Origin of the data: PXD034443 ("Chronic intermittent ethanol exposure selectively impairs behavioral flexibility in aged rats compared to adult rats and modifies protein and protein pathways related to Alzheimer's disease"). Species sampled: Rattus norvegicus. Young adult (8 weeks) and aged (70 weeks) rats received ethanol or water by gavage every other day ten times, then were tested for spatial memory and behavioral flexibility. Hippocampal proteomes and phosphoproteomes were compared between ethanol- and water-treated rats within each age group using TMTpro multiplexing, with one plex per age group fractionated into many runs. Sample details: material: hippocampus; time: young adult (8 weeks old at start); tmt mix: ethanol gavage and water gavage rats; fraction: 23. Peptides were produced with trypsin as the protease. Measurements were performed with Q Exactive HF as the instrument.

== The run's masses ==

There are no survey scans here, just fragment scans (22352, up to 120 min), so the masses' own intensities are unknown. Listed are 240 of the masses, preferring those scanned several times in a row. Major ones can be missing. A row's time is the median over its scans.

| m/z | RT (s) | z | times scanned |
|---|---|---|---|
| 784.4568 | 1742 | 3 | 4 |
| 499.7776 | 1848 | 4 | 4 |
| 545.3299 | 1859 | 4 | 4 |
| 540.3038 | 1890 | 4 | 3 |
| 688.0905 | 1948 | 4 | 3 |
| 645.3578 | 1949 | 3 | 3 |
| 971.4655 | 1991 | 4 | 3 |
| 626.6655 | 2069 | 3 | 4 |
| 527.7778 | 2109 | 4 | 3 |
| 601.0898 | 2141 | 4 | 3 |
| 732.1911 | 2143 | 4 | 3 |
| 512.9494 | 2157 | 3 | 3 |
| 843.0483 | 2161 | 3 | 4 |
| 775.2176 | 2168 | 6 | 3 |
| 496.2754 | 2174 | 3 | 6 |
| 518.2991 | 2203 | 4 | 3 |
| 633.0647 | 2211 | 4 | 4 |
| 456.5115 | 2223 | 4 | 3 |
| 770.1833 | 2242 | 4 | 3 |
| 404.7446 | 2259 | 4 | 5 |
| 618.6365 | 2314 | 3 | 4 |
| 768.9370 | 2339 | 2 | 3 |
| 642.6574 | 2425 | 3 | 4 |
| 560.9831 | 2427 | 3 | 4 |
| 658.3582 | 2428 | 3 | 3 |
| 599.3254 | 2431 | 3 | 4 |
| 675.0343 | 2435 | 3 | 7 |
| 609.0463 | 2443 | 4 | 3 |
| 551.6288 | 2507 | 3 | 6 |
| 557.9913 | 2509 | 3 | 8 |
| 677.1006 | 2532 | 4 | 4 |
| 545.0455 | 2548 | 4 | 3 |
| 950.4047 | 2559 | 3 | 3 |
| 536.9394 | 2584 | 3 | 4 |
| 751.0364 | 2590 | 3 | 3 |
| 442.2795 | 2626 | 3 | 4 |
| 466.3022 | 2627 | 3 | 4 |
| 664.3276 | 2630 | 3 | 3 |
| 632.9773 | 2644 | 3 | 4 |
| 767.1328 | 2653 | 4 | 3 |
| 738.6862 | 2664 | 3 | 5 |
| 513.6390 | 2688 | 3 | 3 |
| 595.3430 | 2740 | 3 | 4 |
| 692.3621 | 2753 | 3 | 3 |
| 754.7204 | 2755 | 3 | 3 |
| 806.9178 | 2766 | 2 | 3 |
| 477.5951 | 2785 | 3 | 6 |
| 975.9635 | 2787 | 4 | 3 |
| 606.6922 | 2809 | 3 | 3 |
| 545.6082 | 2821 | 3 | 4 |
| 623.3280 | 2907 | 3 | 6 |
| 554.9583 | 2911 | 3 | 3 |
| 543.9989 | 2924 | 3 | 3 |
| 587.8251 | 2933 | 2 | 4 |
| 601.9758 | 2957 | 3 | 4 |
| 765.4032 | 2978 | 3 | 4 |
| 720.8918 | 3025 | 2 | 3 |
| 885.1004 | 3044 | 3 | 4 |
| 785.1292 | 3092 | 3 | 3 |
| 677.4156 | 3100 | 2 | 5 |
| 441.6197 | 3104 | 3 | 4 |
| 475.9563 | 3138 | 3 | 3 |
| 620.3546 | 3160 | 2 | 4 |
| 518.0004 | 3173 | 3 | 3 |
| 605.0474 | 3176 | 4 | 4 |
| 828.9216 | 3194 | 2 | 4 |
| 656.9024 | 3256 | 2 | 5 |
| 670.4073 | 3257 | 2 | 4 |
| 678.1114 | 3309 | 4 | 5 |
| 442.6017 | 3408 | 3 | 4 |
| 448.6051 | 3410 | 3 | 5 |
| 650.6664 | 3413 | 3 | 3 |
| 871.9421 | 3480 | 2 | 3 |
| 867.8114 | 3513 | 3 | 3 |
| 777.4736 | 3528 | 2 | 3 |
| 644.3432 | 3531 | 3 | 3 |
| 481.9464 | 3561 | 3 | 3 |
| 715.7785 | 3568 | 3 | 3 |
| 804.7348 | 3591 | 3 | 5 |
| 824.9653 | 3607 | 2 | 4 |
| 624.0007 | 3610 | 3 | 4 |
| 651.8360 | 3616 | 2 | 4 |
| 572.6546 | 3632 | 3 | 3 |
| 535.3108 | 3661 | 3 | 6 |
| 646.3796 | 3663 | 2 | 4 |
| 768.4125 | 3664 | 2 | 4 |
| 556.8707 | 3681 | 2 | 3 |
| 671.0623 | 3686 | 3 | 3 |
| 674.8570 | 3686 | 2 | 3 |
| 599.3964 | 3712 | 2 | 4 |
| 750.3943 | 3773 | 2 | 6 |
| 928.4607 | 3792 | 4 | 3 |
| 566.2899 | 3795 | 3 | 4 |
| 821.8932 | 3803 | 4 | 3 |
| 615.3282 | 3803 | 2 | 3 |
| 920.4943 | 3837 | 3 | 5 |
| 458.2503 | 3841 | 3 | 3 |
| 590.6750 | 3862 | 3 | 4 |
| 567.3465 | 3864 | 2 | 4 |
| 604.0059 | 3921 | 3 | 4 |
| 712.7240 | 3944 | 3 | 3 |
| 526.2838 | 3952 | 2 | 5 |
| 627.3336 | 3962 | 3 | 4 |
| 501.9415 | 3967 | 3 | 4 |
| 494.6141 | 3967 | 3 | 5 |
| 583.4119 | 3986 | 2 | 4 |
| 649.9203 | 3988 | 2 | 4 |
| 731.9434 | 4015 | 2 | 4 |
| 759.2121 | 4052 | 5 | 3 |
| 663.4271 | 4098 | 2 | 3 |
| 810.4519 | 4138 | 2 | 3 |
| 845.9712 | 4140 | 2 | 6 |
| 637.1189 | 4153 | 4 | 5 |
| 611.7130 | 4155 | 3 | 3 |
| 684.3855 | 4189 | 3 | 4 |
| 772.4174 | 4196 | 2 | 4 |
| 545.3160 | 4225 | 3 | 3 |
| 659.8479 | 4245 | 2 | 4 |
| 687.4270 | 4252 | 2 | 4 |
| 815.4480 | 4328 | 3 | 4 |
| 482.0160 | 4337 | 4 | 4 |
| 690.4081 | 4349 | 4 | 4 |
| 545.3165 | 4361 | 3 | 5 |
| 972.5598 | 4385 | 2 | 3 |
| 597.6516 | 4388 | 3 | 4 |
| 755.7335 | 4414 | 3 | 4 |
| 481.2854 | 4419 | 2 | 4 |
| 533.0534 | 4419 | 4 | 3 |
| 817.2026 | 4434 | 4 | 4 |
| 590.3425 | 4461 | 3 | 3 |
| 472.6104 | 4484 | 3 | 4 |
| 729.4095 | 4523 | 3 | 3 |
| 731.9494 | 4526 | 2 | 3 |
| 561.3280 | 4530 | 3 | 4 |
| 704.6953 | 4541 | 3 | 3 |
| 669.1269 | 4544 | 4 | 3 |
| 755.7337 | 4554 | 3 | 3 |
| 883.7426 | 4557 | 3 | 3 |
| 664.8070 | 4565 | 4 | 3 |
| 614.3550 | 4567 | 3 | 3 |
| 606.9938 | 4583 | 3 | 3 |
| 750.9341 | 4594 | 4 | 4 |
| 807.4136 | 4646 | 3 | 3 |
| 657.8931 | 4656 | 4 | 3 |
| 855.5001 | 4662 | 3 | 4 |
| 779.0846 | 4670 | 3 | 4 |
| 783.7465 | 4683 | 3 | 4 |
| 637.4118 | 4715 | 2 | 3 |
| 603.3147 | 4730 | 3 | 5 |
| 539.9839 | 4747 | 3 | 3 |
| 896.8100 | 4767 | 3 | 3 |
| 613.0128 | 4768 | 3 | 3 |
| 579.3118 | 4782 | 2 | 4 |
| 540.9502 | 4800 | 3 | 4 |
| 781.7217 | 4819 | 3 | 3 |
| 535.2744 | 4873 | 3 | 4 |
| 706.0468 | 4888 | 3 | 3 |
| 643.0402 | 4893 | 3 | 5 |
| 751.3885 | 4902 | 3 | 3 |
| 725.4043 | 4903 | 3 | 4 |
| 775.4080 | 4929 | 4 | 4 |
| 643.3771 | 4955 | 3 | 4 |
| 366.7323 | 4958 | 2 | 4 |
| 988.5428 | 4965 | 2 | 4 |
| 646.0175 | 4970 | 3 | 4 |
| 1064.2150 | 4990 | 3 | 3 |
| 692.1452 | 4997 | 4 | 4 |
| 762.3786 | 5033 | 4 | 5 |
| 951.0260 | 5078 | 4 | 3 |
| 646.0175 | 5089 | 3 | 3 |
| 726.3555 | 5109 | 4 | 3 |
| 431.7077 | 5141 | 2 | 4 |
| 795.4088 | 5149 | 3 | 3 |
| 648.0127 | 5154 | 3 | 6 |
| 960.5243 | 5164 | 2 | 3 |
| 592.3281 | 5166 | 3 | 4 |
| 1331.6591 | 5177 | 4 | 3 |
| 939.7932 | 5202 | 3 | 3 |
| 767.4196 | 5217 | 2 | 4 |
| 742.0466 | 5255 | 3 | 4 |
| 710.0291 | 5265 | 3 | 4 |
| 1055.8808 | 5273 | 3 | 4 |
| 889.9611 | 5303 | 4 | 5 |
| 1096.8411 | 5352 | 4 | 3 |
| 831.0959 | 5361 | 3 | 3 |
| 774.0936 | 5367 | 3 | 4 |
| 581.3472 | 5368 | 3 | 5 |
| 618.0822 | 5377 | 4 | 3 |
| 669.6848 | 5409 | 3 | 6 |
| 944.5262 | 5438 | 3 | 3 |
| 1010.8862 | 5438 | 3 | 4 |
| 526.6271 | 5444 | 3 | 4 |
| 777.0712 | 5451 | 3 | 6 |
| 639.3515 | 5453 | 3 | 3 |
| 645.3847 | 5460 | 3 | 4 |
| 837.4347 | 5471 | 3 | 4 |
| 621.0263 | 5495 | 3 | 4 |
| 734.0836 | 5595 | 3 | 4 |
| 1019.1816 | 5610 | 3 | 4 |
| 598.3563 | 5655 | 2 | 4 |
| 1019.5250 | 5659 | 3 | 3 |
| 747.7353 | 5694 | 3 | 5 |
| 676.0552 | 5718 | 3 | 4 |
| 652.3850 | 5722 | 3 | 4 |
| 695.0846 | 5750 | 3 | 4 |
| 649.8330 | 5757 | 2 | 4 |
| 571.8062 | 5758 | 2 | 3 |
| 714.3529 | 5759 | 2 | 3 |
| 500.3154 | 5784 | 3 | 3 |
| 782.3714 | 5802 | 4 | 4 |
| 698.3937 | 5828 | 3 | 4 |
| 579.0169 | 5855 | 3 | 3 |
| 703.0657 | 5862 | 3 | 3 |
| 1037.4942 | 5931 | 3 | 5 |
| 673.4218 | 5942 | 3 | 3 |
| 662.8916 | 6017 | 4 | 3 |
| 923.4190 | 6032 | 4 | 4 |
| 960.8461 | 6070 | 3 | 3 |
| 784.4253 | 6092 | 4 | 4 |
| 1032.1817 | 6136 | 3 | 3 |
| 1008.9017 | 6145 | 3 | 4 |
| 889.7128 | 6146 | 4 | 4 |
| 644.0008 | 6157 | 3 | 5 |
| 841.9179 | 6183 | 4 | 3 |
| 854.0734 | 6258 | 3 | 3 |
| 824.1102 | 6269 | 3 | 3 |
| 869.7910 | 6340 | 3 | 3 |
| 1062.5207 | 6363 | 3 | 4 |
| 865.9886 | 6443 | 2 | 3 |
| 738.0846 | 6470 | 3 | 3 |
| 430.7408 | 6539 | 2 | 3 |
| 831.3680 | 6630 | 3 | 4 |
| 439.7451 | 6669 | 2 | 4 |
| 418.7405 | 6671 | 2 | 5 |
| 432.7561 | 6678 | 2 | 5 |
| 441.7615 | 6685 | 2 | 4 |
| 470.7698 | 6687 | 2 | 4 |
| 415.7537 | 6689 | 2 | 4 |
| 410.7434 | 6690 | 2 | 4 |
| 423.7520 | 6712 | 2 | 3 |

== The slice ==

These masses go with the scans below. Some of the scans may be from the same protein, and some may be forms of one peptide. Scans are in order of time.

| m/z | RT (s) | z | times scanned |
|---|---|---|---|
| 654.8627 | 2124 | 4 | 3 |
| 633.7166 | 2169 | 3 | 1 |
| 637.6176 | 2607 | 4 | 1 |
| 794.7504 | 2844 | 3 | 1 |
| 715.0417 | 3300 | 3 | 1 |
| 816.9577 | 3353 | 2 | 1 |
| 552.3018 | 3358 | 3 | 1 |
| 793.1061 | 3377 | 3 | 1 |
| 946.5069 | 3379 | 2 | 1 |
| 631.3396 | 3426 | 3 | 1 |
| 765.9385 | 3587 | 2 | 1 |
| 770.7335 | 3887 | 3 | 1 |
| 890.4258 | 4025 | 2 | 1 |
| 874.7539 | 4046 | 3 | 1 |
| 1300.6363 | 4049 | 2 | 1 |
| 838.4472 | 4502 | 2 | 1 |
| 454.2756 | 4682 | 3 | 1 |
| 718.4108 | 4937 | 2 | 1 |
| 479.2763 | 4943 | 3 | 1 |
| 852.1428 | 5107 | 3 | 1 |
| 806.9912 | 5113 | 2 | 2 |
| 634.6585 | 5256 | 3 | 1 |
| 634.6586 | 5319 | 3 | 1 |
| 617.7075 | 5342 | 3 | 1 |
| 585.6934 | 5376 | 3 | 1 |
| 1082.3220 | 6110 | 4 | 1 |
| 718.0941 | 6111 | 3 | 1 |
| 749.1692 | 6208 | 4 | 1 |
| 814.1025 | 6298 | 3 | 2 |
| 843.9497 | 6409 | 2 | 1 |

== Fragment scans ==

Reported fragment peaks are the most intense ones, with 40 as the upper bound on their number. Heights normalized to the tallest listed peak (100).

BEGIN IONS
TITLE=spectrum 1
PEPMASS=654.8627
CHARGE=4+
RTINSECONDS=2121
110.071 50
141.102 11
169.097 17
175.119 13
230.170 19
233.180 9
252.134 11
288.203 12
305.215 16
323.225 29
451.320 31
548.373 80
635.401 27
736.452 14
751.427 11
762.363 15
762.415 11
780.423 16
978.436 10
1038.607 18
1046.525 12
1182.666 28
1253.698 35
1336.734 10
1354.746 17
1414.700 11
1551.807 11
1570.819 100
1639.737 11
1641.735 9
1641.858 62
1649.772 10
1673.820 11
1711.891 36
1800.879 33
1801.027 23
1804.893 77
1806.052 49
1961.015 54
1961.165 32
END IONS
Ion assignments: 451.320 y1 | 548.373 y2 | 635.401 y3 | 736.452 y4 | 1038.607 b4 | 1182.666 b6 | 1253.698 b7 | 1354.746 b8 | 1570.819 b10 | 1641.858 b11 | 1336.734 b8-H2O | 141.102 int AP-CO | 169.097 int AP | 305.215 whole tag
First choice: [+304.2071]-K[+304.2071]EGDGSATTDAAPATSPK[+304.2071] (prob. 99%)
Protein: Neuromodulin (Gap43, P07936)

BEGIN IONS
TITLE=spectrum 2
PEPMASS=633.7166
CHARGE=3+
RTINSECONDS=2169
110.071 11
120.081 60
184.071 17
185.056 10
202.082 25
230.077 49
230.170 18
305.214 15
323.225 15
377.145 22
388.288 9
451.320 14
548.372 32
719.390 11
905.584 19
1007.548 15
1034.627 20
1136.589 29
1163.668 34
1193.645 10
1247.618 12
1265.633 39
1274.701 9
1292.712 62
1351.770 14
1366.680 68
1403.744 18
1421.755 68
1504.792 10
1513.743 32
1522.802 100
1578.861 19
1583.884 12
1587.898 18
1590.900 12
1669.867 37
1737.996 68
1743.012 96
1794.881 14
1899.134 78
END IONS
Ion assignments: 451.320 y1 | 548.372 y2 | 719.390 b4 | 1351.770 b7 | 1899.134 parent | 305.214 whole tag
First choice: [+304.2071]-EAVDEAK[+304.2071]PK[+304.2071] (prob. 90%)
Protein: Neuromodulin (Gap43, P07936)

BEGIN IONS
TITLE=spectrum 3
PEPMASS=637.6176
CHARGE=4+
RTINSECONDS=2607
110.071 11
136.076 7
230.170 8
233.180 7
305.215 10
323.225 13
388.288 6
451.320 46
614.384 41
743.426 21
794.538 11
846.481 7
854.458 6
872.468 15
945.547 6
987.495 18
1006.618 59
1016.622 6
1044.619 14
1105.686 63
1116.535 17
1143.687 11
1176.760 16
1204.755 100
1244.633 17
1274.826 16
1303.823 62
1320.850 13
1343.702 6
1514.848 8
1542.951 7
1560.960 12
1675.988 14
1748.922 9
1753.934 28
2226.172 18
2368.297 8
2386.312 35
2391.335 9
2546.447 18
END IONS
Ion assignments: 451.320 y1 | 614.384 y2 | 743.426 y3 | 872.468 y4 | 987.495 y5 | 1116.535 y6 | 1560.960 b9 | 1675.988 b10 | 854.458 y4-H2O | 1542.951 b9-H2O | 136.076 imm(Y) | 305.215 whole tag
First choice: GK[+304.2071]PDVVVK[+304.2071]EDEEYK[+304.2071] (prob. 90%)
Protein: Acetyl-CoA acetyltransferase, mitochondrial (Acat1, P17764)

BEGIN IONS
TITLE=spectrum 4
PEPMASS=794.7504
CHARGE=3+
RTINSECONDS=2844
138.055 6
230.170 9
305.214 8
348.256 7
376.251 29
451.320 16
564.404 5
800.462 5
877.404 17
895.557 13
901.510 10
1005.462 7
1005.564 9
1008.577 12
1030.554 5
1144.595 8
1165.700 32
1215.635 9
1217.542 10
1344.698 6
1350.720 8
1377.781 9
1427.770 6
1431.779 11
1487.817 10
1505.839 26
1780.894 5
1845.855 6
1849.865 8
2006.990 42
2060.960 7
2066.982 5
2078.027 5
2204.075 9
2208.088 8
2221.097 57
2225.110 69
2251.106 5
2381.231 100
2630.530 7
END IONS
Ion assignments: 451.320 y1 | 564.404 y2 | 895.557 y5 | 1165.700 y7 | 1377.781 y9 | 1505.839 y10 | 1780.894 y12 | 2006.990 y14 | 376.251 b1 | 877.404 b5 | 1005.462 b6 | 1217.542 b8 | 1487.817 y10-H2O | 348.256 a1 | 305.214 whole tag
First choice: [+304.2071]-APEC[+57.0215]DQPDNRPSFIK[+304.2071] (prob. 99%)
Protein: Sodium/myo-inositol cotransporter (Slc5a3, A0A8I6GM79)

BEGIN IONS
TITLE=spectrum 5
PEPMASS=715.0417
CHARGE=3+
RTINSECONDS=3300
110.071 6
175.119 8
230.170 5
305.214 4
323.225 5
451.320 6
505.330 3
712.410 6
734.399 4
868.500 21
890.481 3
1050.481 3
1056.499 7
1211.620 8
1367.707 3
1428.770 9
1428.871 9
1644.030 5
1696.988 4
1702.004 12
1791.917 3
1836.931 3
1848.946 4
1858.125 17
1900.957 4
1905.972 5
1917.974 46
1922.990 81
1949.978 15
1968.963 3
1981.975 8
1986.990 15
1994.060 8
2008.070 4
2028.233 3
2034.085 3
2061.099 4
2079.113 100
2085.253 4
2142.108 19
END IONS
Ion assignments: 175.119 y1 | 712.410 y6 | 868.500 y8 | 505.330 b2 | 1211.620 b9-CH4SO | 1367.707 b11-CH4SO | 1791.917 b15-CH4SO | 305.214 whole tag
First choice: [+304.2071]-LSQM[+15.9949]GVTTDGVPAQQLR + a sodium ion in place of a proton (+21.982 Da) (site open) (prob. 40%)
Protein: Ras/Rap GTPase-activating protein SynGAP (Syngap1, Q9QUH6), if the peptide is right

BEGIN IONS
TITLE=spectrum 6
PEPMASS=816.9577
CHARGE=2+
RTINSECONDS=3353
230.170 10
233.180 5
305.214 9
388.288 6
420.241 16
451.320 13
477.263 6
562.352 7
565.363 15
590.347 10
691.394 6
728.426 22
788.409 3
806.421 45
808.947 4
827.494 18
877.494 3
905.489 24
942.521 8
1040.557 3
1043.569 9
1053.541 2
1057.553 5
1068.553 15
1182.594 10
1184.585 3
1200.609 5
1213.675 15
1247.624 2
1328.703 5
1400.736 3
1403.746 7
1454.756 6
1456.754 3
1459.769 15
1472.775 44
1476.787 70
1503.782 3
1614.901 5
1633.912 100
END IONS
Ion assignments: 451.320 y1 | 565.363 y2 | 728.426 y3 | 827.494 y4 | 942.521 y5 | 1043.569 y6 | 1213.675 y8 | 420.241 b1 | 477.263 b2 | 590.347 b3 | 691.394 b4 | 806.421 b5 | 905.489 b6 | 1068.553 b7 | 1182.594 b8 | 788.409 b5-H2O | 562.352 a3 | 877.494 a6 | 1040.557 a7 | 305.214 whole tag
First choice: [+304.2071]-DGLTDVYNK[+304.2071] (prob. 99%)
Protein: Acetyl-CoA acetyltransferase, mitochondrial (Acat1, P17764)

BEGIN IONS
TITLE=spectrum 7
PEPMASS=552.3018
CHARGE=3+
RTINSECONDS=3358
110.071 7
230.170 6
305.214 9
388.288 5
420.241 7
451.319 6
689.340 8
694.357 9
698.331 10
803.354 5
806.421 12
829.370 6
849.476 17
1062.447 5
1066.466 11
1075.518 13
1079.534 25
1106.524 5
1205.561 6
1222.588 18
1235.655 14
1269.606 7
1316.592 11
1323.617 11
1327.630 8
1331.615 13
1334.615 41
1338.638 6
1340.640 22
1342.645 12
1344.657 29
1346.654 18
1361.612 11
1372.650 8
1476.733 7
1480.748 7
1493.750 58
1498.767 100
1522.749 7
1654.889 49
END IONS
Ion assignments: none made
First choice: unassigned

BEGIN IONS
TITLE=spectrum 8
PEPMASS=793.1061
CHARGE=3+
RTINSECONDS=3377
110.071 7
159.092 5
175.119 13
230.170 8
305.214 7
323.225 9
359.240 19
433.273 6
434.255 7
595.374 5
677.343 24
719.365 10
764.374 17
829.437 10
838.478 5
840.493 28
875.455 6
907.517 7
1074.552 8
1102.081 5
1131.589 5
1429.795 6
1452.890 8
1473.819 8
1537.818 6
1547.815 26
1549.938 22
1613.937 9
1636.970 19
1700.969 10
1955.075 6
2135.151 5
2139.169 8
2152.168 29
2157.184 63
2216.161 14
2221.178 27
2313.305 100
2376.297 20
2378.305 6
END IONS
Ion assignments: 175.119 y1 | 359.240 y3 | 840.493 y8 | 1613.937 y12 | 1700.969 y13 | 434.255 b1 | 677.343 b3 | 764.374 b4 | 1537.818 b8 | 1452.890 y11-CH4SO | 1549.938 y12-CH4SO | 1636.970 y13-CH4SO | 1473.819 b8-CH4SO | 1955.075 b13-CH4SO | 305.214 whole tag
First choice: [+304.2071]-EQDSPPM[+15.9949]K[+304.2071]PGVLDAIR (prob. 90%)
Protein: Reticulon-1 (Rtn1, Q64548)

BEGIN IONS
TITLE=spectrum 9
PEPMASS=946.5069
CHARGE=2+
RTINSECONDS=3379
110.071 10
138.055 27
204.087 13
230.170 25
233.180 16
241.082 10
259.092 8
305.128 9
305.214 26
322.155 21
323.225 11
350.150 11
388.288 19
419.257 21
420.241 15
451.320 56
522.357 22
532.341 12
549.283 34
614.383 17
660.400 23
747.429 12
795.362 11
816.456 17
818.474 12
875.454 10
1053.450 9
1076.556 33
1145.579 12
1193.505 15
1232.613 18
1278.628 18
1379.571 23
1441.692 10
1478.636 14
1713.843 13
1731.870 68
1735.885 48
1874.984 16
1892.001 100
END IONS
Ion assignments: 451.320 y1 | 614.383 y2 | 816.456 y3 | 1145.579 y6 | 1232.613 y7 | 419.257 b1 | 532.341 b2 | 660.400 b3 | 747.429 b4 | 818.474 b5 | 1076.556 b7 | 1278.628 b8 | 1441.692 b9 | 1892.001 parent | 305.214 whole tag
First choice: [+304.2071]-NLQSAEEW[+15.9949]YK[+304.2071] (prob. 90%)
Protein: Alpha-internexin (Ina, P23565)

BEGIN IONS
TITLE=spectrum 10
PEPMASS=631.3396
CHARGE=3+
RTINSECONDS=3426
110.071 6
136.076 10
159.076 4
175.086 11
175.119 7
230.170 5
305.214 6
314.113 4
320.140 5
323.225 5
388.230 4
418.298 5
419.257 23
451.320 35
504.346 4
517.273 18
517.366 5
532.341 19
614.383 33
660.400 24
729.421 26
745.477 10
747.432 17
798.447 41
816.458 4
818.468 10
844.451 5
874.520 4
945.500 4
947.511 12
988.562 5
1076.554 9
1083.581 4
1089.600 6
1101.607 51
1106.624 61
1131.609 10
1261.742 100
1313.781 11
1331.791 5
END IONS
The same neutral mass as scan 9, at another charge. The peaks in common include that scan's b2, b3, b4, b5, b7, y1, y2 and y3.
Ion assignments: 451.320 y1 | 614.383 y2 | 816.458 y3 | 945.500 y4 | 419.257 b1 | 532.341 b2 | 660.400 b3 | 747.432 b4 | 818.468 b5 | 947.511 b6 | 1076.554 b7 | 798.447 y3-H2O | 729.421 b4-H2O | 504.346 a2 | 136.076 imm(Y) | 305.214 whole tag
First choice: [+304.2071]-NLQSAEEW[+15.9949]YK[+304.2071] (prob. 90%)
Protein: Alpha-internexin (Ina, P23565)

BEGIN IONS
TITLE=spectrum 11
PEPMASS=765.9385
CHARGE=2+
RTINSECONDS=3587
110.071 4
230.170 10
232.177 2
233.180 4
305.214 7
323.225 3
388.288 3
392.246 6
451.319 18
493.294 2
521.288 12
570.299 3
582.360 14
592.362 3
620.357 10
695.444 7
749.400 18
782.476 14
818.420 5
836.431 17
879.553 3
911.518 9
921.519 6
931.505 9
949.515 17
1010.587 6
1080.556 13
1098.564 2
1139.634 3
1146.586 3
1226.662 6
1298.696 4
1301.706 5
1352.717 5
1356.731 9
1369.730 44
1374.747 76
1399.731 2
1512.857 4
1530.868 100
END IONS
Ion assignments: 451.319 y1 | 582.360 y2 | 695.444 y3 | 782.476 y4 | 911.518 y5 | 1010.587 y6 | 1139.634 y7 | 392.246 b1 | 521.288 b2 | 620.357 b3 | 749.400 b4 | 836.431 b5 | 949.515 b6 | 1080.556 b7 | 818.420 b5-H2O | 931.505 b6-H2O | 493.294 a2 | 592.362 a3 | 921.519 a6 | 1530.868 parent | 305.214 whole tag
First choice: [+304.2071]-SEVESLMK[+304.2071] (prob. 99%)
Protein: Rho GTPase-activating protein 26 (Arhgap26, A0A8I6APL5)

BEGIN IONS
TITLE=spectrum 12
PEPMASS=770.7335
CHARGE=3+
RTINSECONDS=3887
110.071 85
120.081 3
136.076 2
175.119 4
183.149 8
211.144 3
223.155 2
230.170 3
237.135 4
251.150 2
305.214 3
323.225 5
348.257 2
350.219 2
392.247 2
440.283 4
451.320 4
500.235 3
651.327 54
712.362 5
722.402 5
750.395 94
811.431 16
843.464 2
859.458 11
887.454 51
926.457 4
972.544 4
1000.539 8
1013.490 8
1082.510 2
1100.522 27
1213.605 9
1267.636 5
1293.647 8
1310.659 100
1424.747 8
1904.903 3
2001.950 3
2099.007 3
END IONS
Ion assignments: 175.119 y1 | 712.362 y6 | 811.431 y7 | 926.457 y8 | 1013.490 y9 | 1100.522 y10 | 1213.605 y11 | 1310.659 y12 | 392.247 b1 | 651.327 b4 | 750.395 b5 | 887.454 b6 | 1000.539 b7 | 1082.510 y10-H2O | 722.402 a5 | 859.458 a6 | 972.544 a7 | 183.149 int LP-CO | 211.144 int LP | 223.155 int HL-CO | 237.135 int VH | 251.150 int HL | 350.219 int VHL | 500.235 int PISSD | 110.071 imm(H) | 120.081 imm(F) | 305.214 whole tag
First choice: [+304.2071]-SSGDVHLPISSDVSTFTTR (prob. 99%)
Protein: Phosphatidylinositol-binding clathrin assembly protein (Picalm, O55012)

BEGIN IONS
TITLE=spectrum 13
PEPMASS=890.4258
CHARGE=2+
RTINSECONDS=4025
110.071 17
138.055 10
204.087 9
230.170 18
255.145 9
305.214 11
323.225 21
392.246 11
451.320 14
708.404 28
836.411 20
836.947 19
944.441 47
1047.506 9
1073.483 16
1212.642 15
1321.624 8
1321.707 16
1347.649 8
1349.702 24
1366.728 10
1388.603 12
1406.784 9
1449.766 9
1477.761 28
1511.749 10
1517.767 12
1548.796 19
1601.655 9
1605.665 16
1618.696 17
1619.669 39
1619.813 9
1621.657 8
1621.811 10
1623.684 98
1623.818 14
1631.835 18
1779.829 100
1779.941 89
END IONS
Ion assignments: 944.441 y8 | 1073.483 y9 | 1388.603 y11 | 392.246 b1 | 836.411 b4 | 1047.506 b6 | 255.145 y2-NH3 | 305.214 whole tag
First choice: [+304.2071]-SWEEPNWMGSPR (prob. 90%)
Protein: Mitochondrial dynamics protein MID51 (Mief1, Q5XIS8)

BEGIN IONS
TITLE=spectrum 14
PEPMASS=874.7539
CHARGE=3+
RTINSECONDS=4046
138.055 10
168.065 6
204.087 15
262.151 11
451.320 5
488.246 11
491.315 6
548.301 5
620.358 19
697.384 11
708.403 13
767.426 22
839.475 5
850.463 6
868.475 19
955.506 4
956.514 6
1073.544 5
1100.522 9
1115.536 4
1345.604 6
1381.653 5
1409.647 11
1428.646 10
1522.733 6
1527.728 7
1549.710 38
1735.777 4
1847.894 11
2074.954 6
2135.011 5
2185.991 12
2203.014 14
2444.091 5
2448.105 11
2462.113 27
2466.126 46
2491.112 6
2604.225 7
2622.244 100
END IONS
Ion assignments: 262.151 y2 | 488.246 y4 | 1100.522 y10 | 1527.728 y14 | 1735.777 y16 | 2074.954 y19 | 2203.014 y20 | 548.301 b2 | 1409.647 b10 | 1522.733 b11 | 1847.894 b14 | 2135.011 b17 | 2185.991 y20-NH3 | 1381.653 a10 | 2622.244 parent
First choice: [+304.2071]-DQPLEADGQELPLDASEPESR with a sodium ion in place of a proton (+21.982 Da) (unlocalised) (prob. 90%)
Protein: Calcium/calmodulin-dependent protein kinase kinase 2 (Camkk2, O88831)

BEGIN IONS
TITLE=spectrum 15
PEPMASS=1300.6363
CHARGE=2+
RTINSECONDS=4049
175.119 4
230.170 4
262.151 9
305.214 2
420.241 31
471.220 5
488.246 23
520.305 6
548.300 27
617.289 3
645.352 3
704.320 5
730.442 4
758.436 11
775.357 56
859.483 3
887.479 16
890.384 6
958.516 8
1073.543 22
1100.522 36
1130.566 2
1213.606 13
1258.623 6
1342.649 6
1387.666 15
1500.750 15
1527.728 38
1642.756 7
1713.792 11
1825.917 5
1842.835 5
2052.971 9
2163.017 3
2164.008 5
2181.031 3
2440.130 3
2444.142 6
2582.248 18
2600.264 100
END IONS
Relative to scan 14, the neutral mass is about 21.98 Da lighter. Recurring here: that scan's b2, y2, y4, y10 and y14. Shifted by that mass: scan 14's b10 to 1387.666, b11 to 1500.750, b14 to 1825.917, y16 to 1713.792, y19 to 2052.971.
Ion assignments: 175.119 y1 | 262.151 y2 | 488.246 y4 | 617.289 y5 | 704.320 y6 | 775.357 y7 | 890.384 y8 | 1100.522 y10 | 1213.606 y11 | 1342.649 y12 | 1527.728 y14 | 1642.756 y15 | 1713.792 y16 | 1842.835 y17 | 2052.971 y19 | 2181.031 y20 | 420.241 b1 | 548.300 b2 | 645.352 b3 | 758.436 b4 | 887.479 b5 | 958.516 b6 | 1073.543 b7 | 1130.566 b8 | 1258.623 b9 | 1387.666 b10 | 1500.750 b11 | 1825.917 b14 | 471.220 y4-NH3 | 2163.017 y20-H2O | 2164.008 y20-NH3 | 520.305 a2 | 730.442 a4 | 859.483 a5 | 2600.264 parent | 305.214 whole tag
First choice: [+304.2071]-DQPLEADGQELPLDASEPESR (prob. 99%)
Protein: Calcium/calmodulin-dependent protein kinase kinase 2 (Camkk2, O88831)

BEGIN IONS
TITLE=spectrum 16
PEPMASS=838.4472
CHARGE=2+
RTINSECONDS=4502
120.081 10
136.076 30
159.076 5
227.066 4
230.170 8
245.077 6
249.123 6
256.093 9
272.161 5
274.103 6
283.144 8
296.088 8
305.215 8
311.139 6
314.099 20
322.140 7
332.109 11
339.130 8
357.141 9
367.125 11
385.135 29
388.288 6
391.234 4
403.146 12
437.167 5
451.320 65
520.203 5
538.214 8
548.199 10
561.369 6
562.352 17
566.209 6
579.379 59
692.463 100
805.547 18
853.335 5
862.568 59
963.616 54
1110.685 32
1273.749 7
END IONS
Ion assignments: 451.320 y1 | 579.379 y2 | 692.463 y3 | 805.547 y4 | 862.568 y5 | 963.616 y6 | 1110.685 y7 | 1273.749 y8 | 245.077 b2 | 332.109 b3 | 403.146 b4 | 566.209 b5 | 561.369 y2-H2O | 562.352 y2-NH3 | 227.066 b2-H2O | 314.099 b3-H2O | 385.135 b4-H2O | 548.199 b5-H2O | 853.335 b8-H2O | 538.214 a5 | 159.076 int SA | 249.123 int FT | 256.093 int DSA-H2O | 272.161 int TGI | 274.103 int DSA | 283.144 int YF-CO | 311.139 int YF | 322.140 int SAY | 437.167 int DSAY | 120.081 imm(F) | 136.076 imm(Y) | 305.215 whole tag
First choice: EDSAYFTGILQK[+304.2071] (prob. 99%)
Protein: Reticulon-1 (Rtn1, Q64548)

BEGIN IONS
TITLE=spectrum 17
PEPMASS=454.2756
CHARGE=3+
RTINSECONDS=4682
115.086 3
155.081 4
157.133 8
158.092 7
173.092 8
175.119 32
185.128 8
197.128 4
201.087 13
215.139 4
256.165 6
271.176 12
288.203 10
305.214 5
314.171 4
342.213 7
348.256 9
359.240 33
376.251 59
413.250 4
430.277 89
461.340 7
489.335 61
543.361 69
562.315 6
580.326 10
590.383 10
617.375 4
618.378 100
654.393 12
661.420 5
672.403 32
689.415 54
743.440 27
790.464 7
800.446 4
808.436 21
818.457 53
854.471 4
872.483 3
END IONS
Ion assignments: 175.119 y1 | 288.203 y2 | 359.240 y3 | 430.277 y4 | 543.361 y5 | 672.403 y6 | 743.440 y7 | 872.483 y8 | 376.251 b1 | 489.335 b2 | 618.378 b3 | 689.415 b4 | 818.457 b5 | 158.092 y1-NH3 | 271.176 y2-NH3 | 342.213 y3-NH3 | 413.250 y4-NH3 | 654.393 y6-H2O | 854.471 y8-H2O | 800.446 b5-H2O | 348.256 a1 | 461.340 a2 | 590.383 a3 | 661.420 a4 | 790.464 a5 | 157.133 int LA-CO | 173.092 int EA-CO | 185.128 int LA | 201.087 int EA | 256.165 int LAA | 314.171 int LEA | 305.214 whole tag
First choice: [+304.2071]-ALEAELAALR (prob. 99%)
Protein: Alpha-internexin (Ina, P23565)

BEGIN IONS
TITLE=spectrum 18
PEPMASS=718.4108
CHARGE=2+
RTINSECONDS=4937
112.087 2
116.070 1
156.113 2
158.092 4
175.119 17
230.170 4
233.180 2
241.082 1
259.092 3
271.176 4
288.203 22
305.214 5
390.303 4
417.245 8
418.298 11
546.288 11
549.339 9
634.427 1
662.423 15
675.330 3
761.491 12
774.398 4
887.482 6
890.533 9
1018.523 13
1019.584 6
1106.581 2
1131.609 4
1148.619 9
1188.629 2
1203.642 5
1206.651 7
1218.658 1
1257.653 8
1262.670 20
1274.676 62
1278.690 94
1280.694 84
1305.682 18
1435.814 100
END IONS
Ion assignments: 175.119 y1 | 288.203 y2 | 417.245 y3 | 546.288 y4 | 675.330 y5 | 774.398 y6 | 887.482 y7 | 1018.523 y8 | 418.298 b1 | 549.339 b2 | 662.423 b3 | 761.491 b4 | 890.533 b5 | 1019.584 b6 | 1148.619 b7 | 158.092 y1-NH3 | 271.176 y2-NH3 | 390.303 a1 | 634.427 a3 | 1435.814 parent | 112.087 imm(R-NH3) | 305.214 whole tag
First choice: [+304.2071]-LMLVEEELR (prob. 99%)
Protein: Ras/Rap GTPase-activating protein SynGAP (Syngap1, Q9QUH6)

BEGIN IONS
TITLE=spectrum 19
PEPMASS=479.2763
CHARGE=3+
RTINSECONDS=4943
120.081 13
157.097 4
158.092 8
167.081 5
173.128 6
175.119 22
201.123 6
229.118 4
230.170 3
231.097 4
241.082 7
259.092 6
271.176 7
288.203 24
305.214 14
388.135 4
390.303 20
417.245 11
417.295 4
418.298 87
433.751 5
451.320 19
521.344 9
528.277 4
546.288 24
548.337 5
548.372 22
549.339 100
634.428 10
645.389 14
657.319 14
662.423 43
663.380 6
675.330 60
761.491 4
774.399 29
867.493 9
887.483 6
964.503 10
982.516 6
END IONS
The same neutral mass as scan 18, in a different charge state and at about the same time. The peaks in common include scan 18's b4, y1, y2, y3, y4, y5, y6 and y7.
Ion assignments: 175.119 y1 | 288.203 y2 | 417.245 y3 | 546.288 y4 | 675.330 y5 | 774.399 y6 | 887.483 y7 | 418.298 b1 | 549.339 b2 | 662.423 b3 | 761.491 b4 | 158.092 y1-NH3 | 271.176 y2-NH3 | 528.277 y4-H2O | 657.319 y5-H2O | 390.303 a1 | 521.344 a2 | 634.428 a3 | 201.123 int VE-CO | 229.118 int VE | 231.097 int EE-CO | 241.082 int EE-H2O | 259.092 int EE | 388.135 int EEE | 305.214 whole tag
First choice: [+304.2071]-LMLVEEELR (prob. 99%)
Protein: Ras/Rap GTPase-activating protein SynGAP (Syngap1, Q9QUH6)

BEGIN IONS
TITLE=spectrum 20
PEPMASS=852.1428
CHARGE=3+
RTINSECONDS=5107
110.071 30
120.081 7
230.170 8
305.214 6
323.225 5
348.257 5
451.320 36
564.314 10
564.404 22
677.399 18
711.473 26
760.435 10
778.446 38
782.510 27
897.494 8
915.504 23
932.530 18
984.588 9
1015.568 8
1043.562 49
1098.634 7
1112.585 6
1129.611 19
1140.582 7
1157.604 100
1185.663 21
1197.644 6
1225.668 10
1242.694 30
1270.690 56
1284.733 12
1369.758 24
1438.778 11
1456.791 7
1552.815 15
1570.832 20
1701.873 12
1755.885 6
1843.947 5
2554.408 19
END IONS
Ion assignments: 451.320 y1 | 564.404 y2 | 711.473 y3 | 782.510 y4 | 984.588 y6 | 1098.634 y7 | 1185.663 y8 | 1284.733 y9 | 564.314 b3 | 677.399 b4 | 778.446 b5 | 915.504 b6 | 1043.562 b7 | 1157.604 b8 | 1270.690 b9 | 1369.758 b10 | 1456.791 b11 | 1570.832 b12 | 1701.873 b13 | 1843.947 b15 | 760.435 b5-H2O | 897.494 b6-H2O | 1140.582 b8-NH3 | 1438.778 b11-H2O | 1552.815 b12-H2O | 1755.885 b14-NH3 | 1015.568 a7 | 1129.611 a8 | 1242.694 a9 | 2554.408 parent | 110.071 imm(H) | 120.081 imm(F) | 305.214 whole tag
First choice: [+304.2071]-GAMLTHQNIVSNMAAFLK[+304.2071] (prob. 99%)
Protein: Long-chain-fatty-acid--CoA ligase 5 (Acsl5, O88813)

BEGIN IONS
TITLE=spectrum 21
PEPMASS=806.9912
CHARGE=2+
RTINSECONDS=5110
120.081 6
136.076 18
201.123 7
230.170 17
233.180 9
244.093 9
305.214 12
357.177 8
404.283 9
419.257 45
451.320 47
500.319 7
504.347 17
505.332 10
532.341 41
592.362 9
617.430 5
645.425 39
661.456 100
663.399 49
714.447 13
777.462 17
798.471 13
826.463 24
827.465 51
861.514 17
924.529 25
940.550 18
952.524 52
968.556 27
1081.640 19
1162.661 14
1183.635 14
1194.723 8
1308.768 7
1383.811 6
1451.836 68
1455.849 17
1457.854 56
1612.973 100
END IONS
Ion assignments: 451.320 y1 | 661.456 y3 | 968.556 y5 | 1081.640 y6 | 1194.723 y7 | 419.257 b1 | 532.341 b2 | 645.425 b3 | 952.524 b5 | 1162.661 b7 | 504.347 a2 | 617.430 a3 | 924.529 a5 | 798.471 parent-NH3²⁺ | 1612.973 parent | 120.081 imm(F) | 305.214 whole tag
First choice: [+304.2071]-NILC[+57.0215]FPIK[+304.2071] (prob. 99%)
Protein: cGMP-dependent 3',5'-cyclic phosphodiesterase (Pde2a, Q01062)

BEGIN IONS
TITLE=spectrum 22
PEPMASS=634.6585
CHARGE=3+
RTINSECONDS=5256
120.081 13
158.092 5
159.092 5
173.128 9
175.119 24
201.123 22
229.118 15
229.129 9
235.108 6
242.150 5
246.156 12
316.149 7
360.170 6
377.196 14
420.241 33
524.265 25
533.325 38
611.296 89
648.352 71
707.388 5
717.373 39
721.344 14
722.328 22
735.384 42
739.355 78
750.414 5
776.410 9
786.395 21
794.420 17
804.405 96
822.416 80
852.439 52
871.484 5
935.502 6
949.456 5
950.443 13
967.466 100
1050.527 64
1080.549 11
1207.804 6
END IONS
Ion assignments: 175.119 y1 | 246.156 y2 | 377.196 y3 | 524.265 y4 | 611.296 y5 | 739.355 y6 | 852.439 y7 | 967.466 y8 | 1080.549 y9 | 420.241 b1 | 533.325 b2 | 648.352 b3 | 735.384 b4 | 822.416 b5 | 935.502 b6 | 1050.527 b7 | 158.092 y1-NH3 | 229.129 y2-NH3 | 360.170 y3-NH3 | 721.344 y6-H2O | 722.328 y6-NH3 | 949.456 y8-H2O | 950.443 y8-NH3 | 717.373 b4-H2O | 804.405 b5-H2O | 707.388 a4 | 794.420 a5 | 173.128 int SI-CO | 201.123 int SI | 229.118 int LN[+0.9840] | 235.108 int SF | 242.150 int LQ | 316.149 int LN[+0.9840]S | 120.081 imm(F)
First choice: [+304.2071]-DLN[+0.9840]SSIDLQSFMAR (prob. 99%)
Protein: Ras/Rap GTPase-activating protein SynGAP (Syngap1, Q9QUH6)

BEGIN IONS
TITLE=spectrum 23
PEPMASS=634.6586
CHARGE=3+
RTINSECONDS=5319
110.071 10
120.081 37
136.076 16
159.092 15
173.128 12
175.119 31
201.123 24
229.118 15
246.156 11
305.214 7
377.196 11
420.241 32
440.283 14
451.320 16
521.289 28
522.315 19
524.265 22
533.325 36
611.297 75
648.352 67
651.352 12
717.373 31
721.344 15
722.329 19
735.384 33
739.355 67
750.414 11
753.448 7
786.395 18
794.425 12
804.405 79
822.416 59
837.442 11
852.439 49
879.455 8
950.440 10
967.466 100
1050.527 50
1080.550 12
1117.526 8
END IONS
The same precursor as scan 22. The peaks in common include that scan's y2, y3, y4, y5, y6, y7, y8 and y9.
Ion assignments: 175.119 y1 | 246.156 y2 | 377.196 y3 | 524.265 y4 | 611.297 y5 | 739.355 y6 | 852.439 y7 | 967.466 y8 | 1080.550 y9 | 420.241 b1 | 533.325 b2 | 648.352 b3 | 735.384 b4 | 822.416 b5 | 1050.527 b7 | 721.344 y6-H2O | 722.329 y6-NH3 | 950.440 y8-NH3 | 717.373 b4-H2O | 804.405 b5-H2O | 794.425 a5 | 173.128 int SI-CO | 201.123 int SI | 229.118 int LN[+0.9840] | 120.081 imm(F) | 305.214 whole tag
First choice: [+304.2071]-DLN[+0.9840]SSIDLQSFMAR (prob. 99%)
Protein: Ras/Rap GTPase-activating protein SynGAP (Syngap1, Q9QUH6)

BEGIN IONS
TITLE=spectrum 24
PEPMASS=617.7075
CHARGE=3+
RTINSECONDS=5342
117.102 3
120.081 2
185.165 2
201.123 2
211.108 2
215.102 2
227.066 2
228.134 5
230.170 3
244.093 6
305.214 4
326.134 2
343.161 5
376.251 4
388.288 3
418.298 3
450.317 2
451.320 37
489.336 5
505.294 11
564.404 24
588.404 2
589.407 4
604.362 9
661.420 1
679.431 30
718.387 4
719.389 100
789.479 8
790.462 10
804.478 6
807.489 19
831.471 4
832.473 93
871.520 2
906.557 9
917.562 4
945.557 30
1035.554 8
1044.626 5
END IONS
Ion assignments: 451.320 y1 | 564.404 y2 | 679.431 y3 | 807.489 y4 | 906.557 y5 | 376.251 b1 | 505.294 b2 | 604.362 b3 | 719.389 b4 | 832.473 b5 | 945.557 b6 | 1044.626 b7 | 661.420 y3-H2O | 789.479 y4-H2O | 790.462 y4-NH3 | 804.478 a5 | 917.562 a6 | 215.102 int VD | 228.134 int VQ | 244.093 int QD | 343.161 int VQD | 305.214 whole tag
First choice: [+304.2071]-AEVDLIVQDLK[+304.2071] (prob. 99%)
Protein: Selenocysteine lyase (Scly, Q68FT9)

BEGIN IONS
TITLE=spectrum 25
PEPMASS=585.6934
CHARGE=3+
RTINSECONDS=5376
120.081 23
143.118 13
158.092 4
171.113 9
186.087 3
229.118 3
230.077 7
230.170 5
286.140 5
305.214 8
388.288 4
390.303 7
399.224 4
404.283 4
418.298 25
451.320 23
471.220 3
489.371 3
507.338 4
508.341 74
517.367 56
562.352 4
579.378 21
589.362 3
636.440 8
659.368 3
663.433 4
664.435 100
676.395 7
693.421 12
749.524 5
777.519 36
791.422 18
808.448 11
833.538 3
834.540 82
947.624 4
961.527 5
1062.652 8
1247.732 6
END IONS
Ion assignments: 451.320 y1 | 508.341 y2 | 579.378 y3 | 693.421 y4 | 808.448 y5 | 418.298 b1 | 517.367 b2 | 664.435 b3 | 777.519 b4 | 834.540 b5 | 947.624 b6 | 1062.652 b7 | 1247.732 b9 | 562.352 y3-NH3 | 676.395 y4-NH3 | 791.422 y5-NH3 | 961.527 y7-NH3 | 390.303 a1 | 489.371 a2 | 636.440 a3 | 749.524 a4 | 143.118 int LG-CO | 158.092 int NA-CO | 171.113 int LG | 186.087 int NA | 229.118 int LD | 230.077 int DN | 286.140 int GLD | 399.224 int LGLD | 120.081 imm(F) | 305.214 whole tag
First choice: [+304.2071]-LVFLGLDNAGK[+304.2071] (prob. 99%)
Protein: Small COPII coat GTPase SAR1B (Sar1b, Q5HZY2)

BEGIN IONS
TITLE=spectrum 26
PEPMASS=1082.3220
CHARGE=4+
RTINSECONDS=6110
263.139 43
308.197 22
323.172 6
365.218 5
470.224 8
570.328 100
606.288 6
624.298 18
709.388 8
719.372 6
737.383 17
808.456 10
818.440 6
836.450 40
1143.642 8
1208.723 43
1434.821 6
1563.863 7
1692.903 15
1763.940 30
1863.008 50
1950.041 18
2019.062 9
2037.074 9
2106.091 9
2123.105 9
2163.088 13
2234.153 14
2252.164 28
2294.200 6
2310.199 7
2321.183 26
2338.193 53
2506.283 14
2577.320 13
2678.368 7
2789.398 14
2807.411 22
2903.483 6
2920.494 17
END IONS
Ion assignments: 263.139 y2 | 570.328 y5 | 1208.723 b5 | 1434.821 b7 | 1563.863 b8 | 1692.903 b9 | 1763.940 b10 | 1863.008 b11 | 1950.041 b12 | 2037.074 b13 | 2252.164 b15 | 2019.062 b13-H2O | 2106.091 b14-H2O | 2234.153 b15-H2O | 2321.183 b16-H2O | 2903.483 b22-H2O | 308.197 int PPL | 365.218 int IPGP | 470.224 int PAATE
First choice: [+304.2071]-SQQQK[+304.2071]PEEEAVSSSQSPAATEIPGPLGSDLVPPLPF (prob. 90%)
Protein: Reticulon-1 (Rtn1, Q64548)

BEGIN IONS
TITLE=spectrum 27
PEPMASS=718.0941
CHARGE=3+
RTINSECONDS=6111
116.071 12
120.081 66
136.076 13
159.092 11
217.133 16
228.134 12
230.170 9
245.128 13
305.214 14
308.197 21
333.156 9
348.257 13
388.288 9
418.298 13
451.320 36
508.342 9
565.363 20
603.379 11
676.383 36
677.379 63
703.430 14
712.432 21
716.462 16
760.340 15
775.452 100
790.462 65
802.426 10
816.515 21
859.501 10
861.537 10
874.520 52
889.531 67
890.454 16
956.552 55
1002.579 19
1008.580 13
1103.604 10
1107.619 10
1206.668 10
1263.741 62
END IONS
Ion assignments: 451.320 y1 | 565.363 y2 | 712.432 y3 | 859.501 y4 | 956.552 y5 | 1263.741 y8 | 418.298 b1 | 677.379 b4 | 790.462 b5 | 889.531 b6 | 861.537 a6 | 217.133 int PF-CO | 245.128 int PF | 308.197 int PPL | 120.081 imm(F) | 305.214 whole tag
First choice: [+304.2071]-LGSDLVPPLPFFNK[+304.2071] (prob. 99%)
Protein: Reticulon-1 (Rtn1, Q64548)

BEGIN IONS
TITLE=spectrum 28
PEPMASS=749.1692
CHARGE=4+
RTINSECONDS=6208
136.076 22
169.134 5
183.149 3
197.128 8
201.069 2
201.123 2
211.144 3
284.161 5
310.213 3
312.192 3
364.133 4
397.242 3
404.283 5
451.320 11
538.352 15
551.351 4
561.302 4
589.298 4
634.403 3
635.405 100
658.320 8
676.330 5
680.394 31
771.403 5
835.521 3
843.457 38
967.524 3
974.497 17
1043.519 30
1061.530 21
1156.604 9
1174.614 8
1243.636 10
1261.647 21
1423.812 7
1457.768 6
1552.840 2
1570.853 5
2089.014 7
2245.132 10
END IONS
Ion assignments: 451.320 y1 | 538.352 y2 | 635.405 y3 | 835.521 y5 | 1423.812 y11 | 404.283 b1 | 551.351 b2 | 680.394 b3 | 843.457 b4 | 974.497 b5 | 1061.530 b6 | 1174.614 b7 | 1261.647 b8 | 1457.768 b10 | 1570.853 b11 | 1043.519 b6-H2O | 1156.604 b7-H2O | 1243.636 b8-H2O | 1552.840 b11-H2O | 169.134 int PV-CO | 183.149 int IP-CO | 197.128 int PV | 201.123 int SL | 211.144 int IP | 284.161 int SPV | 310.213 int PVI | 312.192 int PLT | 397.242 int LSPV | 589.298 int PLTGGY | 136.076 imm(Y)
First choice: [+304.2071]-VFEYMSLSPVIPLTGGYSIPSK[+304.2071] (prob. 99%)
Protein: Mitochondrial potassium channel ATP-binding subunit (Abcb8, Q5RKI8)

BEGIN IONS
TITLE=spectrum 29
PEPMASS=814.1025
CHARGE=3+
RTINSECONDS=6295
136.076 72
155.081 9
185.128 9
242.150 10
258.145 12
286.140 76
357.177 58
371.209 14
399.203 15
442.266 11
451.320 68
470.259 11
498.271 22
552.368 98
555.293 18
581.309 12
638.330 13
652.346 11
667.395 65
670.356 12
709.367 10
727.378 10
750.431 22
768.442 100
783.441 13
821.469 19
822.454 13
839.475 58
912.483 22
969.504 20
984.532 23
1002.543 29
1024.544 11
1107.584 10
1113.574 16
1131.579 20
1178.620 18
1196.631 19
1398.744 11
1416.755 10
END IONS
Ion assignments: none made
First choice: not identified

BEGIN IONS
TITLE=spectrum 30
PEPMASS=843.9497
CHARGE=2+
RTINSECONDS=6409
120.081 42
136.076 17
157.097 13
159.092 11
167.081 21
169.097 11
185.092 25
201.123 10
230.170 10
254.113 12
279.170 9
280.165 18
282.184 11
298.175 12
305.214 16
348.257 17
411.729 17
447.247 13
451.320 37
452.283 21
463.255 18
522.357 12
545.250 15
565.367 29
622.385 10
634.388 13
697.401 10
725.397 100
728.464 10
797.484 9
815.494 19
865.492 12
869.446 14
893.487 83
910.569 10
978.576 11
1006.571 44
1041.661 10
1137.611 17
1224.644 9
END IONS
Ion assignments: 279.170 y2 | 463.255 y4 | 452.283 b1 | 565.367 b2 | 725.397 b3 | 893.487 b5 | 1006.571 b6 | 1137.611 b7 | 1224.644 b8 | 697.401 a3 | 865.492 a5 | 978.576 a6 | 157.097 int SP-CO | 167.081 int SP-H2O | 169.097 int PA | 185.092 int SP | 201.123 int SL | 280.165 int PSL-H2O | 298.175 int PSL | 120.081 imm(F) | 305.214 whole tag
First choice: [+304.2071]-FLC[+57.0215]PAIMSPSLF (prob. 99%)
Protein: Ras/Rap GTPase-activating protein SynGAP (Syngap1, Q9QUH6) (or a close relative)

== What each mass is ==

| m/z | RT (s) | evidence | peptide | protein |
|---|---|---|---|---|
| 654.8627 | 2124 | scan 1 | [+304.2071]-K[+304.2071]EGDGSATTDAAPATSPK[+304.2071] | Gap43 |
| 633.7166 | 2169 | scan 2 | [+304.2071]-EAVDEAK[+304.2071]PK[+304.2071] | Gap43 |
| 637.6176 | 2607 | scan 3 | GK[+304.2071]PDVVVK[+304.2071]EDEEYK[+304.2071] | Acat1 |
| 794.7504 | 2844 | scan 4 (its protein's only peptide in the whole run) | [+304.2071]-APEC[+57.0215]DQPDNRPSFIK[+304.2071] | Slc5a3 (rests on one peptide) |
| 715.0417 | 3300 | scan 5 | [+304.2071]-LSQM[+15.9949]GVTTDGVPAQQLR plus a sodium ion in place of a proton (+21.982 Da), site not determined (only a guess) | Syngap1, if the peptide is right |
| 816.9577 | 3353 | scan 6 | [+304.2071]-DGLTDVYNK[+304.2071] | Acat1 |
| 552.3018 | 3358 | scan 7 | unknown | - |
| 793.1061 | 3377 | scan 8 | [+304.2071]-EQDSPPM[+15.9949]K[+304.2071]PGVLDAIR | Rtn1 |
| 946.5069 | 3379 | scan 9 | [+304.2071]-NLQSAEEW[+15.9949]YK[+304.2071] | Ina |
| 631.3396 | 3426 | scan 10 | [+304.2071]-NLQSAEEW[+15.9949]YK[+304.2071] | Ina |
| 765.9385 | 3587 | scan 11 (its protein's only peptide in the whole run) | [+304.2071]-SEVESLMK[+304.2071] | Arhgap26 (rests on one peptide) |
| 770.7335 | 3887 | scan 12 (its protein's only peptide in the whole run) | [+304.2071]-SSGDVHLPISSDVSTFTTR | Picalm (rests on one peptide) |
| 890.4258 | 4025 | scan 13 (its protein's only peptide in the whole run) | [+304.2071]-SWEEPNWMGSPR | Mief1 (rests on one peptide) |
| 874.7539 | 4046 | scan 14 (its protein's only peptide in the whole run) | [+304.2071]-DQPLEADGQELPLDASEPESR, carrying a sodium ion in place of a proton (+21.982 Da) at an undetermined site | Camkk2 (rests on one peptide) |
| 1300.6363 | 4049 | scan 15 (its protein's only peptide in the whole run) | [+304.2071]-DQPLEADGQELPLDASEPESR | Camkk2 (rests on one peptide) |
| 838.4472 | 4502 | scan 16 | EDSAYFTGILQK[+304.2071] | Rtn1 |
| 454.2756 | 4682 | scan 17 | [+304.2071]-ALEAELAALR | Ina |
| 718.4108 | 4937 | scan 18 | [+304.2071]-LMLVEEELR | Syngap1 |
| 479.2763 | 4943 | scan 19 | [+304.2071]-LMLVEEELR | Syngap1 |
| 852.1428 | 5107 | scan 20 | [+304.2071]-GAMLTHQNIVSNMAAFLK[+304.2071] | Acsl5 |
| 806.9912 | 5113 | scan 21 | [+304.2071]-NILC[+57.0215]FPIK[+304.2071] | Pde2a |
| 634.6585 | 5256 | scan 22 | [+304.2071]-DLN[+0.9840]SSIDLQSFMAR | Syngap1 |
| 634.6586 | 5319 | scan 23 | [+304.2071]-DLN[+0.9840]SSIDLQSFMAR | Syngap1 |
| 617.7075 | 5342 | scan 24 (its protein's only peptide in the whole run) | [+304.2071]-AEVDLIVQDLK[+304.2071] | Scly (rests on one peptide) |
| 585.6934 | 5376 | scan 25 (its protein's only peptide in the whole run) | [+304.2071]-LVFLGLDNAGK[+304.2071] | Sar1b (rests on one peptide) |
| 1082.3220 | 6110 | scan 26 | [+304.2071]-SQQQK[+304.2071]PEEEAVSSSQSPAATEIPGPLGSDLVPPLPF | Rtn1 |
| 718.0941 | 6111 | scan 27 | [+304.2071]-LGSDLVPPLPFFNK[+304.2071] | Rtn1 |
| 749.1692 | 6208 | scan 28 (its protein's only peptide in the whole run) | [+304.2071]-VFEYMSLSPVIPLTGGYSIPSK[+304.2071] | Abcb8 (rests on one peptide) |
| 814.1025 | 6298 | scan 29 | unknown | - |
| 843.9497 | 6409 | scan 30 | [+304.2071]-FLC[+57.0215]PAIMSPSLF | Syngap1 (or a close relative) |

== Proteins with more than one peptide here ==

- Scans 1 and 2: 2 peptides of Neuromodulin (Gap43, P07936). These scans cover residues 81-98 and 199-207 of its 226 residues.
- Scans 3 and 6: 2 peptides of Acetyl-CoA acetyltransferase, mitochondrial (Acat1, P17764). These scans cover residues 179-187 and 241-254 of its 424 residues.
- Scans 8, 16, 26 and 27: 4 peptides of Reticulon-1 (Rtn1, Q64548). These scans cover residues 116-127, 482-497 and 549-587 of its 777 residues.
- Scans 9, 10 and 17: 2 peptides of Alpha-internexin (Ina, P23565). These scans cover residues 121-130 and 279-288 of its 505 residues.
- Scans 18, 19, 22, 23 and 30: 3 peptides of Ras/Rap GTPase-activating protein SynGAP (Syngap1, Q9QUH6). These scans cover residues 597-608, 762-775 and 1266-1274 of its 1308 residues. 1 of the peptides could also come from a close relative. Scan 5 may belong here too.